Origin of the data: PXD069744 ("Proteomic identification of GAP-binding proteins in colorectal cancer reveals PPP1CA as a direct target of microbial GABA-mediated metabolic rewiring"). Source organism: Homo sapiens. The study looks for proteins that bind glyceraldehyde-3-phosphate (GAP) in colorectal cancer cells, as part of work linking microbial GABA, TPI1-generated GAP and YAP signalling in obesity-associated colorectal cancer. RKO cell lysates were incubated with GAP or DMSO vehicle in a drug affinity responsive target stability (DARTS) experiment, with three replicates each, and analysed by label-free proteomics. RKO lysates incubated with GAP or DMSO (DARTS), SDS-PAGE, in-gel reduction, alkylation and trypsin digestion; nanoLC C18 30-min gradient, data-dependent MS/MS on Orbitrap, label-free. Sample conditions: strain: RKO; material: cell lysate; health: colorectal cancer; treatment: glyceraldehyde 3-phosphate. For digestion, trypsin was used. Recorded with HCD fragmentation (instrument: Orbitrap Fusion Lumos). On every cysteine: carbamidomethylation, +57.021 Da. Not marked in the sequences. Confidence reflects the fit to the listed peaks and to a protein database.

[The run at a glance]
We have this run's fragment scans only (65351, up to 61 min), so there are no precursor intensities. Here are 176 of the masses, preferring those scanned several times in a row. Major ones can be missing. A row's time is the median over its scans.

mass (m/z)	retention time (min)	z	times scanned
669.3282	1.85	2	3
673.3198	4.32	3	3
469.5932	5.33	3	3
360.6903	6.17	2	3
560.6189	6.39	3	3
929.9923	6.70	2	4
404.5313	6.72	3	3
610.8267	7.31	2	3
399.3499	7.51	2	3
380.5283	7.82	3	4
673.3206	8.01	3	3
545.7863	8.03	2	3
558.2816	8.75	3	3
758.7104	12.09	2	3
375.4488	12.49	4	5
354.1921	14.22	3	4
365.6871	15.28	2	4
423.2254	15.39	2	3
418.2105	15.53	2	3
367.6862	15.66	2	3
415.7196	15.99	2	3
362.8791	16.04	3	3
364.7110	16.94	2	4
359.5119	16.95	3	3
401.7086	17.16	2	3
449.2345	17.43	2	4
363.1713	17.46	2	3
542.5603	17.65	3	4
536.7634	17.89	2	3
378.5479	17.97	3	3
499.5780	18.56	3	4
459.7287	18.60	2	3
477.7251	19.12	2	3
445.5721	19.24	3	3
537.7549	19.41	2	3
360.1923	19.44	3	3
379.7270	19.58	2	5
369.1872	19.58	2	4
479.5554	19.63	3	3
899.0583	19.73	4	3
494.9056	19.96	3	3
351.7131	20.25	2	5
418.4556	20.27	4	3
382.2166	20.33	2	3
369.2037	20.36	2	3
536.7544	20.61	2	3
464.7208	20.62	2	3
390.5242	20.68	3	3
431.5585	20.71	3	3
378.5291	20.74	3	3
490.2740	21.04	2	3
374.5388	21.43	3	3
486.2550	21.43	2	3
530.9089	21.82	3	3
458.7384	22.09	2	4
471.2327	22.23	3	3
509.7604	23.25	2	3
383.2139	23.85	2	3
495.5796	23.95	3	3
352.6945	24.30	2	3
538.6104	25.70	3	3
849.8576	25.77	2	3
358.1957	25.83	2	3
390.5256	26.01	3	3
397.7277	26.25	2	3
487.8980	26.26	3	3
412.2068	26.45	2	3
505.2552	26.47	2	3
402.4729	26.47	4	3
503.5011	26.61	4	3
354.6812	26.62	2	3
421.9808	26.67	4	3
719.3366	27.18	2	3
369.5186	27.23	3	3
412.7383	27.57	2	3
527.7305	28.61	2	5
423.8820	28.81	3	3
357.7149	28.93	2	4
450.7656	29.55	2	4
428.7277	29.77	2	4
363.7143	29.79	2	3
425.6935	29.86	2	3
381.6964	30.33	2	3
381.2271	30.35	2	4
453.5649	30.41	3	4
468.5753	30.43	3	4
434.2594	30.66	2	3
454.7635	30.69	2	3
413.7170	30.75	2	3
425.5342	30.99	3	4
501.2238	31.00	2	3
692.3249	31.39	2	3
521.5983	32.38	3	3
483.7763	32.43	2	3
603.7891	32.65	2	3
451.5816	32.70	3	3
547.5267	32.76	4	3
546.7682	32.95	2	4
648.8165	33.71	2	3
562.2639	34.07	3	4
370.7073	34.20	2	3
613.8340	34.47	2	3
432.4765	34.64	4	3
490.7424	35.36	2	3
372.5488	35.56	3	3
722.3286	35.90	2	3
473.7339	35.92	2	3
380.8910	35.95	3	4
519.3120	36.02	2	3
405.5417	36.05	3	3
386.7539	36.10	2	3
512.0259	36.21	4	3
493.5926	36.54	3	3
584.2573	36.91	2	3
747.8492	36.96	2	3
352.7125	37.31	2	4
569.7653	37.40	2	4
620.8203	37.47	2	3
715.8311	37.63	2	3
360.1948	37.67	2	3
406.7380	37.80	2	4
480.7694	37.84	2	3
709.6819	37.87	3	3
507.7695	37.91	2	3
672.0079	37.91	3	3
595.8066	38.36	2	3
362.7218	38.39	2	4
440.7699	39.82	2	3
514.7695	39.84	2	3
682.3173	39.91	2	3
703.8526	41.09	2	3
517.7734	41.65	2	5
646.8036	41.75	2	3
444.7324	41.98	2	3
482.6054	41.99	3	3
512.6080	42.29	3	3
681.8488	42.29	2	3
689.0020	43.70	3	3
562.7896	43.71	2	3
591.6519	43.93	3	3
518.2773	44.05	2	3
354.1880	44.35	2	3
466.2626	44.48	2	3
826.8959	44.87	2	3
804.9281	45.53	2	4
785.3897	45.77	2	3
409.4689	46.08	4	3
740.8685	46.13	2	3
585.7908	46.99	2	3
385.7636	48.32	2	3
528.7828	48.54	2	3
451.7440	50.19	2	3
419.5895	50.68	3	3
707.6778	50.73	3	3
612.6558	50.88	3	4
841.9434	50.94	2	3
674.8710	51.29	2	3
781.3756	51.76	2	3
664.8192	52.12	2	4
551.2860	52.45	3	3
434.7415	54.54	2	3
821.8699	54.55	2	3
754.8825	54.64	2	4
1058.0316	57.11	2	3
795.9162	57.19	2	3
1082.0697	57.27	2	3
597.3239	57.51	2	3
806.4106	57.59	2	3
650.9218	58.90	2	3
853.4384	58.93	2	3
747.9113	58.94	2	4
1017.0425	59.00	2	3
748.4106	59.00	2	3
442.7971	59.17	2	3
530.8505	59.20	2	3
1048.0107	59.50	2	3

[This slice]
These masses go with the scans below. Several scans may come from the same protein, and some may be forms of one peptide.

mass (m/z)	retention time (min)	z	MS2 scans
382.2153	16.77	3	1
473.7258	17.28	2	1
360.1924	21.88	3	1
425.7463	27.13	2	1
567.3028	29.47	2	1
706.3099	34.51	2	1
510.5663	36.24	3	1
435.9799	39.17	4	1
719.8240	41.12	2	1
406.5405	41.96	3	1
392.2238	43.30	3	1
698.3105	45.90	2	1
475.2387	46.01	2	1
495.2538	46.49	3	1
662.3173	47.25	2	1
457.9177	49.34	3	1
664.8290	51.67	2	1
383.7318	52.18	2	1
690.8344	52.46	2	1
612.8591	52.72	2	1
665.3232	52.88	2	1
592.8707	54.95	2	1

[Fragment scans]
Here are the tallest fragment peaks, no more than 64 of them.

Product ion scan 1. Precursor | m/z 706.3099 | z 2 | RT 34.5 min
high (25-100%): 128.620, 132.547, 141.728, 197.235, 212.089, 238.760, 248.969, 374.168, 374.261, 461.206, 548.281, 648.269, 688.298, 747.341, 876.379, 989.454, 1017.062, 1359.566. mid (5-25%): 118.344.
Fragment ions: 648.269 y6+, 747.341 y7+, 374.168 y7++, 876.379 y8+, 989.454 y9+
Shortlist:
1. TSSM[Oxidation]LEVDDEGGR, 0.90

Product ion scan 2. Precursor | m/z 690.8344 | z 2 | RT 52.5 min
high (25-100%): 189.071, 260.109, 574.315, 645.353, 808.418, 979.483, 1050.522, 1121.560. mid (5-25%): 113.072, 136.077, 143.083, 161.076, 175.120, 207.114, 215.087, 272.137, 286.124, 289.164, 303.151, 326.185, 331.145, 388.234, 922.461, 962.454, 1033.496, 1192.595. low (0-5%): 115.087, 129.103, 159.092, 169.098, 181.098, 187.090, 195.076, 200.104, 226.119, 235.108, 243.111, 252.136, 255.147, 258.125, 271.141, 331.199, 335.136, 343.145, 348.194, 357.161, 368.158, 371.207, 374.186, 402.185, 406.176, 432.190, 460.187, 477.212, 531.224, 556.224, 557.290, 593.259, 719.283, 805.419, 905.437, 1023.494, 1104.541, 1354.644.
Fragment ions: 175.120 y1+, 289.164 y2+, 388.234 y3+, 574.315 y4+, 645.353 y5+, 808.418 y6+, 922.461 y7+, 979.483 y8+, 1050.522 y9+, 1121.560 y10+, 1192.595 y11+, 189.071 b2+, 260.109 b3+, 331.145 b4+, 402.185 b5+, 272.137 y2-NH3+, 371.207 y3-NH3+, 557.290 y4-NH3+, 905.437 y7-NH3+, 962.454 y8-NH3+, 1033.496 y9-NH3+, 1104.541 y10-NH3+, 556.224 b7-NH3+, 719.283 b8-NH3+, 161.076 a2+, 303.151 a4+, 374.186 a5+, 115.087 AA-CO internal, 143.083 AA internal, 200.104 AAG internal, 207.114 YA-CO internal, 235.108 YA internal, 243.111 AGN internal, 258.125 AW internal, 271.141 AAAG internal, 335.136 GNY internal, 406.176 AGNY internal, 136.077 imm Y, 159.092 imm W
Shortlist:
1. GMAAAGNYAWVNR, 0.99

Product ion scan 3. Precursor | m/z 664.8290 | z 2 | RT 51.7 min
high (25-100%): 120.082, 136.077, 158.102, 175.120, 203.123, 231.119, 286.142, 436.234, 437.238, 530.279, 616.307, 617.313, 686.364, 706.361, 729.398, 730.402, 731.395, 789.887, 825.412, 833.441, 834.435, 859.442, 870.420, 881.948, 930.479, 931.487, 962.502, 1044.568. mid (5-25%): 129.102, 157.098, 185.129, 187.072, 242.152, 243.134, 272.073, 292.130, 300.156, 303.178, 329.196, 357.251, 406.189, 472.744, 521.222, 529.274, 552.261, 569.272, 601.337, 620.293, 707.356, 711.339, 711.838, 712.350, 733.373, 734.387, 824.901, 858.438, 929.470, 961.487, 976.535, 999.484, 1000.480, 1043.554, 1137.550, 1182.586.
Fragment ions: 175.120 y1+, 329.196 y3+, 686.364 y6+, 833.441 y7+, 961.487 y8+, 120.082 imm F, 136.077 imm Y
Shortlist:
1. FGYQFTQQGPR, 0.90

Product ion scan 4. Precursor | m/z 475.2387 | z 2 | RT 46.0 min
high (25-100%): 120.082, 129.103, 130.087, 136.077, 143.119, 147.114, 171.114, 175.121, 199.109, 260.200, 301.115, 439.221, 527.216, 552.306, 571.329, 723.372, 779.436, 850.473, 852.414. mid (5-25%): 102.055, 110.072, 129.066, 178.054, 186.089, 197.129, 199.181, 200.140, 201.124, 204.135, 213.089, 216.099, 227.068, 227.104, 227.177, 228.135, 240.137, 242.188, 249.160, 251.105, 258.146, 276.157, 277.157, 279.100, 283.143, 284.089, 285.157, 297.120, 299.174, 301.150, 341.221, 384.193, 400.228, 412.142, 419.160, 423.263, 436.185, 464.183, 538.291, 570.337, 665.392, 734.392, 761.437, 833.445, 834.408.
Fragment ions: 147.114 y1+, 260.200 y2+, 423.263 y3+, 538.291 y4+, 723.372 y6+, 852.414 y7+, 227.104 b2+, 527.216 b5+, 129.103 y1-H2O+, 130.087 y1-NH3+, 242.188 y2-H2O+, 834.408 y7-H2O+, 199.109 a2+, 301.115 GQD internal, 464.183 GQDY internal, 102.055 imm E, 136.077 imm Y
Shortlist:
1. PEGQDYLK, 0.99

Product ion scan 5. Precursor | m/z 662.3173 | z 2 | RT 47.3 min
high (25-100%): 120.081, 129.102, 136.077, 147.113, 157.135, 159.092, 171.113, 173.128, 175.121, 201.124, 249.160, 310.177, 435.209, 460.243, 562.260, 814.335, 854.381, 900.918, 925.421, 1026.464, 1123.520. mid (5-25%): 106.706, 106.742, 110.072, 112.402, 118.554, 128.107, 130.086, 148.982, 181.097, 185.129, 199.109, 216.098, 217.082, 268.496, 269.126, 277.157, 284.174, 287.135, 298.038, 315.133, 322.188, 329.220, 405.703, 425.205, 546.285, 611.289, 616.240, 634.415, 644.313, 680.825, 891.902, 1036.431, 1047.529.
Fragment ions: 147.113 y1+, 310.177 y2+, 425.205 y3+, 611.289 y4+, 854.381 y6+, 925.421 y7+, 1026.464 y8+, 1123.520 y9+, 562.260 y9++, 201.124 b2+, 129.102 y1-H2O+, 130.086 y1-NH3+, 173.128 a2+, 171.113 TP-CO internal, 181.097 TP-H2O internal, 199.109 TP internal, 269.126 TAN-H2O internal, 287.135 TAN internal, 315.133 ANQ[Deamidated] internal, 136.077 imm Y, 159.092 imm W
Shortlist:
1. VTPTANQ[Deamidated]WDYK, 0.55
2. VTPTAN[Deamidated]QWDYK, 0.40
These differ only in where the modification sits.

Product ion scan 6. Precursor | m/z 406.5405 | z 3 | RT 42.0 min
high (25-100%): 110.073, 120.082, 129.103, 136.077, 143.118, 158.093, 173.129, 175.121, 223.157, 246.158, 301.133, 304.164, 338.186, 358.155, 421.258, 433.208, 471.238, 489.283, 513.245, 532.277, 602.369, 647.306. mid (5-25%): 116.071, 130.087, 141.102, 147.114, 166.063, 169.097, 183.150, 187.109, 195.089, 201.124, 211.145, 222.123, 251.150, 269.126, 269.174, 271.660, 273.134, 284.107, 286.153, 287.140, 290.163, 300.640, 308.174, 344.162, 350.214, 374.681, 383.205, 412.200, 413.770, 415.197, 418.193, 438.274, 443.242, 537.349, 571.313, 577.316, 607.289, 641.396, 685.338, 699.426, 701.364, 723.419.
Fragment ions: nothing assigned
Shortlist: no confident match

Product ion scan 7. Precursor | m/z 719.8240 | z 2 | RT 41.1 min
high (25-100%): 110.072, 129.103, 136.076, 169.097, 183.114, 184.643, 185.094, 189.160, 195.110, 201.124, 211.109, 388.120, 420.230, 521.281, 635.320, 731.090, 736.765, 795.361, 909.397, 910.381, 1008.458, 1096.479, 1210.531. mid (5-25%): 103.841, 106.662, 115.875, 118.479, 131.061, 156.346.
Fragment ions: 420.230 y3+, 521.281 y4+, 635.320 y5+, 795.361 y6+, 909.397 y7+, 1008.458 y8+, 1210.531 y10+, 129.103 y1-H2O+, 211.109 b2-H2O+, 201.124 a2+
Shortlist:
1. EVN[Deamidated]SVNCNTSWK, 0.70
2. EVNSVN[Deamidated]CNTSWK, 0.15
These differ only in where the modification sits.

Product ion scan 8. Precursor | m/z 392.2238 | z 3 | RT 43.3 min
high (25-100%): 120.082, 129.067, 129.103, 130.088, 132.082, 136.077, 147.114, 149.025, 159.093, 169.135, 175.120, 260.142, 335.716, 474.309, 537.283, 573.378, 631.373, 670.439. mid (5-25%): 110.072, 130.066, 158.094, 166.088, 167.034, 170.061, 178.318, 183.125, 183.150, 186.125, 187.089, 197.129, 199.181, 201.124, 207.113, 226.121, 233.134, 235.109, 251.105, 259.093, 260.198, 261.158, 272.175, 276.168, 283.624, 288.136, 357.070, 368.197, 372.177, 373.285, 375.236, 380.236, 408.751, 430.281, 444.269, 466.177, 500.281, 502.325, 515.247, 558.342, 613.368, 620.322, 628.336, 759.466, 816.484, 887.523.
Fragment ions: 147.114 y1+, 260.198 y2+, 373.285 y3+, 502.325 y4+, 631.373 y5+, 759.466 y6+, 380.236 y6++, 816.484 y7+, 408.751 y7++, 887.523 y8+, 444.269 y8++, 288.136 b2+, 129.103 y1-H2O+, 130.088 y1-NH3+, 613.368 y5-H2O+, 260.142 a2+, 372.177 EEL internal, 159.093 imm W
Shortlist:
1. TWAGKEELLK, 0.99

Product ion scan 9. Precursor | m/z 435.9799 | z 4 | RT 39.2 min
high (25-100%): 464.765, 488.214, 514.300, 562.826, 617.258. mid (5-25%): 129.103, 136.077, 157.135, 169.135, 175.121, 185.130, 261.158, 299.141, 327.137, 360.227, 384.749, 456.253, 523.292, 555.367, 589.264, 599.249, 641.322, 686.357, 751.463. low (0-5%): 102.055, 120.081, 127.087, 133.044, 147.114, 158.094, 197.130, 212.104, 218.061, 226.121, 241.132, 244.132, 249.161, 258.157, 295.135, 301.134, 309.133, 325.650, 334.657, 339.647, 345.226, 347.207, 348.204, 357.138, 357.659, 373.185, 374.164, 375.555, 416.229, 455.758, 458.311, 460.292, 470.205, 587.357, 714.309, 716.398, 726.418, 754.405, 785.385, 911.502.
Fragment ions: 175.121 y1+, 345.226 y3+, 458.311 y4+, 555.367 y5+, 384.749 y7++, 464.765 y8++, 514.300 y9++, 562.826 y10++, 375.555 y10+++, 258.157 b2+, 373.185 b3+, 488.214 b4+, 617.258 b5+, 309.133 b5++, 714.309 b6+, 357.659 b6++, 158.094 y1-NH3+, 751.463 y7-NH3+, 911.502 y8-NH3+, 456.253 y8-NH3++, 241.132 b2-NH3+, 470.205 b4-H2O+, 599.249 b5-H2O+, 589.264 a5+, 169.135 PV-CO internal, 197.130 PV internal, 218.061 CG internal, 374.164 CGR internal, 102.055 imm E, 133.044 imm C(cam)
Shortlist:
1. TRDDEPVCGRPLGIR, 0.99

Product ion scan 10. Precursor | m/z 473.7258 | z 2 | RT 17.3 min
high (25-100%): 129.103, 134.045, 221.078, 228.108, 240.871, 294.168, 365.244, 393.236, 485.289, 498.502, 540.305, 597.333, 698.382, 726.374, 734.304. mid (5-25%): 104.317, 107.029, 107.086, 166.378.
Fragment ions: 134.045 y1+, 221.078 y2+, 294.168 b2+, 393.236 b3+, 540.305 b4+, 597.333 b5+, 726.374 b6+, 365.244 a3+
Shortlist:
1. RHVFGESD, 0.99

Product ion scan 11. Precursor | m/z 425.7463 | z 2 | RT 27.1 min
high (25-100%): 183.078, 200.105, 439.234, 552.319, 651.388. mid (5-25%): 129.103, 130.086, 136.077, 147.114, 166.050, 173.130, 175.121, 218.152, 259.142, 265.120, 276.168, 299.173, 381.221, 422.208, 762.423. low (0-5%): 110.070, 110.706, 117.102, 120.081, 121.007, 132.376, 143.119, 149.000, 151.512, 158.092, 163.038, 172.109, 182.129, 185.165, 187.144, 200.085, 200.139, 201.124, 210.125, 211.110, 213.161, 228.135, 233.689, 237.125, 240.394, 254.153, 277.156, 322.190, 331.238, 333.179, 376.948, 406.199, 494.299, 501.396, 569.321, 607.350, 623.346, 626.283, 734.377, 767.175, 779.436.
Fragment ions: 175.121 y1+, 276.168 y2+, 439.234 y3+, 552.319 y4+, 651.388 y5+, 200.105 b2+, 299.173 b3+, 158.092 y1-NH3+, 259.142 y2-NH3+, 422.208 y3-NH3+, 762.423 y6-NH3+, 381.221 y6-H2O++, 183.078 b2-NH3+, 172.109 a2+, 185.165 VI-CO internal, 200.139 QV-CO internal, 213.161 VI internal, 228.135 QV internal, 237.125 YT-CO internal, 265.120 YT internal, 277.156 IY internal, 136.077 imm Y
Shortlist:
1. AQVIYTR, 0.99

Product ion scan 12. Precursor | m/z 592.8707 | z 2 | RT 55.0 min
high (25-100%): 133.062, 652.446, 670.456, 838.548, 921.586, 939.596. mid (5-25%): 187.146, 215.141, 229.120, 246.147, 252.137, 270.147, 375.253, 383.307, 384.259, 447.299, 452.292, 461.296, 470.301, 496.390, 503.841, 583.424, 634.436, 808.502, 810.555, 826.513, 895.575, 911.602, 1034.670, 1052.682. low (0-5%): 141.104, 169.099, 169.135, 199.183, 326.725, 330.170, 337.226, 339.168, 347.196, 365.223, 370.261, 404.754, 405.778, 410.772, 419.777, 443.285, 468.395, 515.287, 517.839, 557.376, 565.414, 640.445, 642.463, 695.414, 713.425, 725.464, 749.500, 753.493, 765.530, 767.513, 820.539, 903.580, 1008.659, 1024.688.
Fragment ions: nothing assigned
Shortlist: unassigned

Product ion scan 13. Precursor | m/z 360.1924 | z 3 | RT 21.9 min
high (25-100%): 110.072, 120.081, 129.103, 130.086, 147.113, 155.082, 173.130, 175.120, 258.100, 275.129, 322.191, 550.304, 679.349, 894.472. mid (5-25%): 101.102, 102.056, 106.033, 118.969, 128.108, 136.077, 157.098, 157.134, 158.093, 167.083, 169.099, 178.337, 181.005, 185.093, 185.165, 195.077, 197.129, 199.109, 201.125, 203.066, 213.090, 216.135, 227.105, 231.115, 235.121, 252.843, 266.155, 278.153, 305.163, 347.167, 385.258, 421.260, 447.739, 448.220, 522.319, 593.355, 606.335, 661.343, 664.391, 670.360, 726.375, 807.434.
Fragment ions: 175.120 y1+, 322.191 y2+, 421.260 y3+, 550.304 y4+, 679.349 y5+, 807.434 y6+, 894.472 y7+, 447.739 y7++, 185.093 b2+, 158.093 y1-NH3+, 305.163 y2-NH3+, 661.343 y5-H2O+, 167.083 b2-H2O+, 157.098 a2+, 102.056 imm E, 120.081 imm F
Shortlist:
1. SPSKEEVFR, 0.99

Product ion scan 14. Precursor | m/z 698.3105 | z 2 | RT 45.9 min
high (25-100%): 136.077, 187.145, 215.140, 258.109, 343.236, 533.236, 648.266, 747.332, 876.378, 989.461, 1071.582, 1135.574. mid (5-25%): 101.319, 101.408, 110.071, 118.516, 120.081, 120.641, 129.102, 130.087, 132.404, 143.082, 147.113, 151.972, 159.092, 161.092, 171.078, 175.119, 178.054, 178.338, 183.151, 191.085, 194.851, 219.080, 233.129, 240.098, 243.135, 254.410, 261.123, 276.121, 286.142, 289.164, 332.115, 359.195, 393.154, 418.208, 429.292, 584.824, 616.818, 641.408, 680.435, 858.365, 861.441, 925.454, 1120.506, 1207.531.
Against scan 1, this peptide measures about 16.00 Da lighter. Shared peaks include scan 1's y6+, y7+, y8+ and y9+.
Fragment ions: 175.119 y1+, 289.164 y3+, 418.208 y4+, 533.236 y5+, 648.266 y6+, 747.332 y7+, 876.378 y8+, 989.461 y9+, 1120.506 y10+, 1207.531 y11+, 276.121 b3+, 858.365 y8-H2O+, 171.078 b2-H2O+, 258.109 b3-H2O+, 161.092 a2+, 191.085 SM-CO internal, 215.140 LE-CO internal, 219.080 SM internal, 243.135 LE internal
Shortlist:
1. TSSMLEVDDEGGR, 0.99

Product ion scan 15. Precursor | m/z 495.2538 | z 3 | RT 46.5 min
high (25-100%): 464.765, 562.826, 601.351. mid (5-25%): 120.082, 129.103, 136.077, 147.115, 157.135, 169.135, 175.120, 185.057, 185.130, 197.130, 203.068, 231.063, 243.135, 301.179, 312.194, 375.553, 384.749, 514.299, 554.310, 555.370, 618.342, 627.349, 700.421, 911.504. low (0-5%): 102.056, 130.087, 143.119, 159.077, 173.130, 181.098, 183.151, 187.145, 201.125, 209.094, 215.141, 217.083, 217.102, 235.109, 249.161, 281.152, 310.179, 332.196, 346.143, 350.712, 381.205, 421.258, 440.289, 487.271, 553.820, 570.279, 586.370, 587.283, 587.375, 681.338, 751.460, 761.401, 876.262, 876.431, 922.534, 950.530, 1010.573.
Against scan 9, this peptide measures about 257.15 Da lighter. Recurring here: that scan's y1+, y5+, y7++, y8++, y9++, y10++ and y10+++. Moved by the same mass: that scan's b4+ to 231.063 (b2+ here).
Fragment ions: 175.120 y1+, 555.370 y5+, 384.749 y7++, 464.765 y8++, 514.299 y9++, 562.826 y10++, 375.553 y10+++, 627.349 y11++, 231.063 b2+, 751.460 y7-NH3+, 911.504 y8-NH3+, 1010.573 y9-NH3+, 554.310 y10-NH3++, 618.342 y11-H2O++, 203.068 a2+, 169.135 PV-CO internal, 197.130 PV internal, 102.056 imm E
Shortlist:
1. DDEPVCGRPLGIR, 0.99

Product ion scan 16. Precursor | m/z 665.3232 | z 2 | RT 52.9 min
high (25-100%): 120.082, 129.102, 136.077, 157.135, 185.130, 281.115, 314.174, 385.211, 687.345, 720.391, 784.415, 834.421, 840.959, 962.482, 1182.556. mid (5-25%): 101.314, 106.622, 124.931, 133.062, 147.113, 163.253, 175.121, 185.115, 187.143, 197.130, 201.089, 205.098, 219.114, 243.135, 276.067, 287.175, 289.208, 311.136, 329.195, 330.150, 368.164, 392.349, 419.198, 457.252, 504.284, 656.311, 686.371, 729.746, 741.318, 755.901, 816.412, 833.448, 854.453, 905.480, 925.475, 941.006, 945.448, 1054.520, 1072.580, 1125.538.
Against scan 3, this peptide measures about 0.99 Da heavier. Recurring here: scan 3's y1+ and y3+. Shifted by that mass: that scan's y6+ to 687.345, y7+ to 834.421, y8+ to 962.482.
Fragment ions: 175.121 y1+, 329.195 y3+, 457.252 y4+, 687.345 y6+, 834.421 y7+, 962.482 y8+, 1125.538 y9+, 1182.556 y10+, 205.098 b2+, 368.164 b3+, 816.412 y7-H2O+, 945.448 y8-NH3+, 656.311 parent-H2O++, 120.082 imm F, 136.077 imm Y
Shortlist:
1. FGYQFTQ[Deamidated]QGPR, 0.90
2. FGYQFTQQ[Deamidated]GPR, 0.05
These differ only in where the modification sits.

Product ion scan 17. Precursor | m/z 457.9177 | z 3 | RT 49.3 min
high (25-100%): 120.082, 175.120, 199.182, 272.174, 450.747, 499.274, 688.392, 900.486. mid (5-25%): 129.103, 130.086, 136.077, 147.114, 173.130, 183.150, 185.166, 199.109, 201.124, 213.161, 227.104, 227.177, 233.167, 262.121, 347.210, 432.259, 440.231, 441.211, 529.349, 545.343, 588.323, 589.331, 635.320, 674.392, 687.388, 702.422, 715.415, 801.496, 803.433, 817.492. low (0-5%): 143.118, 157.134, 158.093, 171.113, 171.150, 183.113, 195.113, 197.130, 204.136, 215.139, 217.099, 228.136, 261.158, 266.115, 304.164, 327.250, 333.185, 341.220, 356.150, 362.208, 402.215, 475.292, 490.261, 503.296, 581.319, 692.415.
Fragment ions: 175.120 y1+, 304.164 y2+, 432.259 y3+, 545.343 y4+, 674.392 y5+, 803.433 y6+, 402.215 y6++, 900.486 y7+, 450.747 y7++, 499.274 y8++, 262.121 b3+, 158.093 y1-NH3+, 195.113 PP internal, 199.109 PE-CO internal, 227.104 PE internal, 356.150 PEE internal, 120.082 imm F
Shortlist:
1. GGFLPPEEIKER, 0.99

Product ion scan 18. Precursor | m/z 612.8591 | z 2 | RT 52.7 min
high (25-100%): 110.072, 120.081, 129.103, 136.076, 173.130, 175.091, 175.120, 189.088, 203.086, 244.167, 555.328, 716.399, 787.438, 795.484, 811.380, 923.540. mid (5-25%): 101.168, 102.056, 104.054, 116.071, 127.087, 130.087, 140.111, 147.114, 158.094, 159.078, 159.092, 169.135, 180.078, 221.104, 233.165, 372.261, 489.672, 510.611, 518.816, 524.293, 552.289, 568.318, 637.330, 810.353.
Fragment ions: 147.114 y1+, 244.167 y2+, 372.261 y3+, 795.484 y6+, 923.540 y8+, 518.816 y9++, 189.088 b2+, 129.103 y1-H2O+, 130.087 y1-NH3+, 120.081 imm F, 136.076 imm Y
Shortlist:
1. STIGAYFLKPK, 0.90

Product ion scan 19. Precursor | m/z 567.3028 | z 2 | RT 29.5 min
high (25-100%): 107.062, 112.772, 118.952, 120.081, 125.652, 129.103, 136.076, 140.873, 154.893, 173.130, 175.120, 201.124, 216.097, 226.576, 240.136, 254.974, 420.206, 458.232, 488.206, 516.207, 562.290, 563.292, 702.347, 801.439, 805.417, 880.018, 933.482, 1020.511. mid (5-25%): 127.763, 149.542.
Fragment ions: 563.292 y5+, 805.417 y7+, 933.482 y8+, 1020.511 y9+, 201.124 b2+, 458.232 b4+, 129.103 y1-H2O+, 173.130 a2+
Shortlist:
1. ISQEIGN[Deamidated]LMK, 0.90

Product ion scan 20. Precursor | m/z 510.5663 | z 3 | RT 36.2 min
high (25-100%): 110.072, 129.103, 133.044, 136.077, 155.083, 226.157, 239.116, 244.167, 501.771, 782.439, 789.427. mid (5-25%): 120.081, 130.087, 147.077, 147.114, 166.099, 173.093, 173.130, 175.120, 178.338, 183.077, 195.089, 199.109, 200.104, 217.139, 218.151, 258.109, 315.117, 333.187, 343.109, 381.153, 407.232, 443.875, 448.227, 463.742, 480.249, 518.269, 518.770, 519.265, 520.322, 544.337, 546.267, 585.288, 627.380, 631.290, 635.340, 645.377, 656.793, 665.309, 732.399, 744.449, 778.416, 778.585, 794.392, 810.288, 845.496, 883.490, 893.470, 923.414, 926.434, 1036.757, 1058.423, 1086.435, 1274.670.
Fragment ions: 147.114 y1+, 244.167 y2+, 407.232 y3+, 520.322 y4+, 635.340 y5+, 732.399 y6+, 789.427 y7+, 463.742 y8++, 585.288 y10++, 665.309 y11++, 129.103 y1-H2O+, 130.087 y1-NH3+, 226.157 y2-H2O+, 518.770 y9-H2O++, 519.265 y9-NH3++, 656.793 y11-NH3++, 183.077 b2-H2O+, 343.109 b3-H2O+, 173.093 a2+, 381.153 DQH internal, 110.072 imm H, 133.044 imm C(cam), 136.077 imm Y
Shortlist:
1. EACDQHGPDLYPK, 0.99

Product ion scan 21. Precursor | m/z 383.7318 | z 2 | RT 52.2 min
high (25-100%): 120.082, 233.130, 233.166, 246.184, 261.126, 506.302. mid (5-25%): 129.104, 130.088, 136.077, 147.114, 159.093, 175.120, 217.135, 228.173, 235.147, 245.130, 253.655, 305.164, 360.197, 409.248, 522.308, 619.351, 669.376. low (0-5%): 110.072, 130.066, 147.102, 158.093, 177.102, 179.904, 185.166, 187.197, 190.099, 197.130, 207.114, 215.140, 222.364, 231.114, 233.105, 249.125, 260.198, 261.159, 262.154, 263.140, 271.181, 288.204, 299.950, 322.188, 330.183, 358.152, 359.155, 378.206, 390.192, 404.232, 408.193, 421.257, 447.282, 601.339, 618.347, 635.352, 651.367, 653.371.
Fragment ions: nothing assigned
Shortlist: not identified

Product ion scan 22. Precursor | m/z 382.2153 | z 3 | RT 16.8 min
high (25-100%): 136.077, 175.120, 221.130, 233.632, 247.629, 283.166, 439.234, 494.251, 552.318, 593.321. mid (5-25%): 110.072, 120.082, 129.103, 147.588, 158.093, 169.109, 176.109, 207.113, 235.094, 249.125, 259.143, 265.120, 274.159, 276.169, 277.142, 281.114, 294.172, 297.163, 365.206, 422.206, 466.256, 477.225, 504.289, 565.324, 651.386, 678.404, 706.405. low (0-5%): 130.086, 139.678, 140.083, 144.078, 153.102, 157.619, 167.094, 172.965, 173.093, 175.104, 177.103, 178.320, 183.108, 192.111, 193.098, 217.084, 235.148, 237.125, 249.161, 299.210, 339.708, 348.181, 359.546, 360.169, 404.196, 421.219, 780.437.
Relative to scan 11, this peptide measures about 294.15 Da heavier. Shared peaks include that scan's y1+, y2+, y3+, y4+ and y5+. Shifted by that mass: scan 11's b2+ to 494.251 (b4+ here), b3+ to 593.321 (b5+ here).
Fragment ions: 175.120 y1+, 276.169 y2+, 439.234 y3+, 552.318 y4+, 651.386 y5+, 780.437 y6+, 504.289 y8++, 294.172 b2+, 147.588 b2++, 365.206 b3+, 183.108 b3++, 494.251 b4+, 247.629 b4++, 593.321 b5+, 297.163 b5++, 706.405 b6+, 158.093 y1-NH3+, 259.143 y2-NH3+, 421.219 y3-H2O+, 422.206 y3-NH3+, 277.142 b2-NH3+, 348.181 b3-NH3+, 477.225 b4-NH3+, 466.256 a4+, 565.324 a5+, 237.125 YT-CO internal, 265.120 YT internal, 110.072 imm H, 136.077 imm Y
Shortlist:
1. HRAQ[Deamidated]VIYTR, 0.99

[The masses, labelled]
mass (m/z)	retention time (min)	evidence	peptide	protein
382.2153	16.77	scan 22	HRAQ[Deamidated]VIYTR	RPS25
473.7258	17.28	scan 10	RHVFGESD	TPI1
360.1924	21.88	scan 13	SPSKEEVFR	CPOX
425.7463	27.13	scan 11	AQVIYTR	RPS25
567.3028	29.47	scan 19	ISQEIGN[Deamidated]LMK	P3H1
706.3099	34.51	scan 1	TSSM[Oxidation]LEVDDEGGR	ITPR3
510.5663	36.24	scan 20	EACDQHGPDLYPK	CPOX
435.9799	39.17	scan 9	TRDDEPVCGRPLGIR	APMAP
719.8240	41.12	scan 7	EVN[Deamidated]SVNCNTSWK (site uncertain)	ITPR3 (or a close relative)
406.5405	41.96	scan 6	unknown	-
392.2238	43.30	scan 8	TWAGKEELLK	ECPAS
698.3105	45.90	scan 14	TSSMLEVDDEGGR	ITPR3
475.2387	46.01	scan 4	PEGQDYLK	RTCB
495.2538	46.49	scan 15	DDEPVCGRPLGIR	APMAP
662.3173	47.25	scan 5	VTPTANQ[Deamidated]WDYK (site uncertain)	ITPR3
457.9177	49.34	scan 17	GGFLPPEEIKER	XRN2
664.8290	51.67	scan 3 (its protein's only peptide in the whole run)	FGYQFTQQGPR	TMOD3 (rests on one peptide)
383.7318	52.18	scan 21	unknown	-
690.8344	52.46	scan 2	GMAAAGNYAWVNR	RTCB
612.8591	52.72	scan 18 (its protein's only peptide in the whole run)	STIGAYFLKPK	WDR36 (rests on one peptide)
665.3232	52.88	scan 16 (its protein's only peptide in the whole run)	FGYQFTQ[Deamidated]QGPR (site uncertain)	TMOD3 (rests on one peptide)
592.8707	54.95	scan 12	unknown	-

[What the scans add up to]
- Scans 1, 5, 7 and 14: 3 peptides of Inositol 1,4,5-trisphosphate-gated calcium channel ITPR3 (ITPR3, Q14573). These scans cover residues 209-220, 1041-1053 and 1579-1589 of its 2671 residues. 1 of the peptides could also come from a close relative.
- Scans 2 and 4: 2 peptides of RNA-splicing ligase RtcB homolog (RTCB, Q9Y3I0). These scans cover residues 301-321 of its 505 residues.
- Scans 9 and 15: 2 peptides of Adipocyte plasma membrane-associated protein (APMAP, Q9HDC9). These scans cover residues 142-156 of its 416 residues.
- Scans 11 and 22: 2 peptides of Small ribosomal subunit protein eS25 (RPS25, P62851). These scans cover residues 103-111 of its 125 residues.
- Scans 13 and 20: 2 peptides of Oxygen-dependent coproporphyrinogen-III oxidase, mitochondrial (CPOX, P36551). These scans cover residues 302-314 and 344-352 of its 454 residues.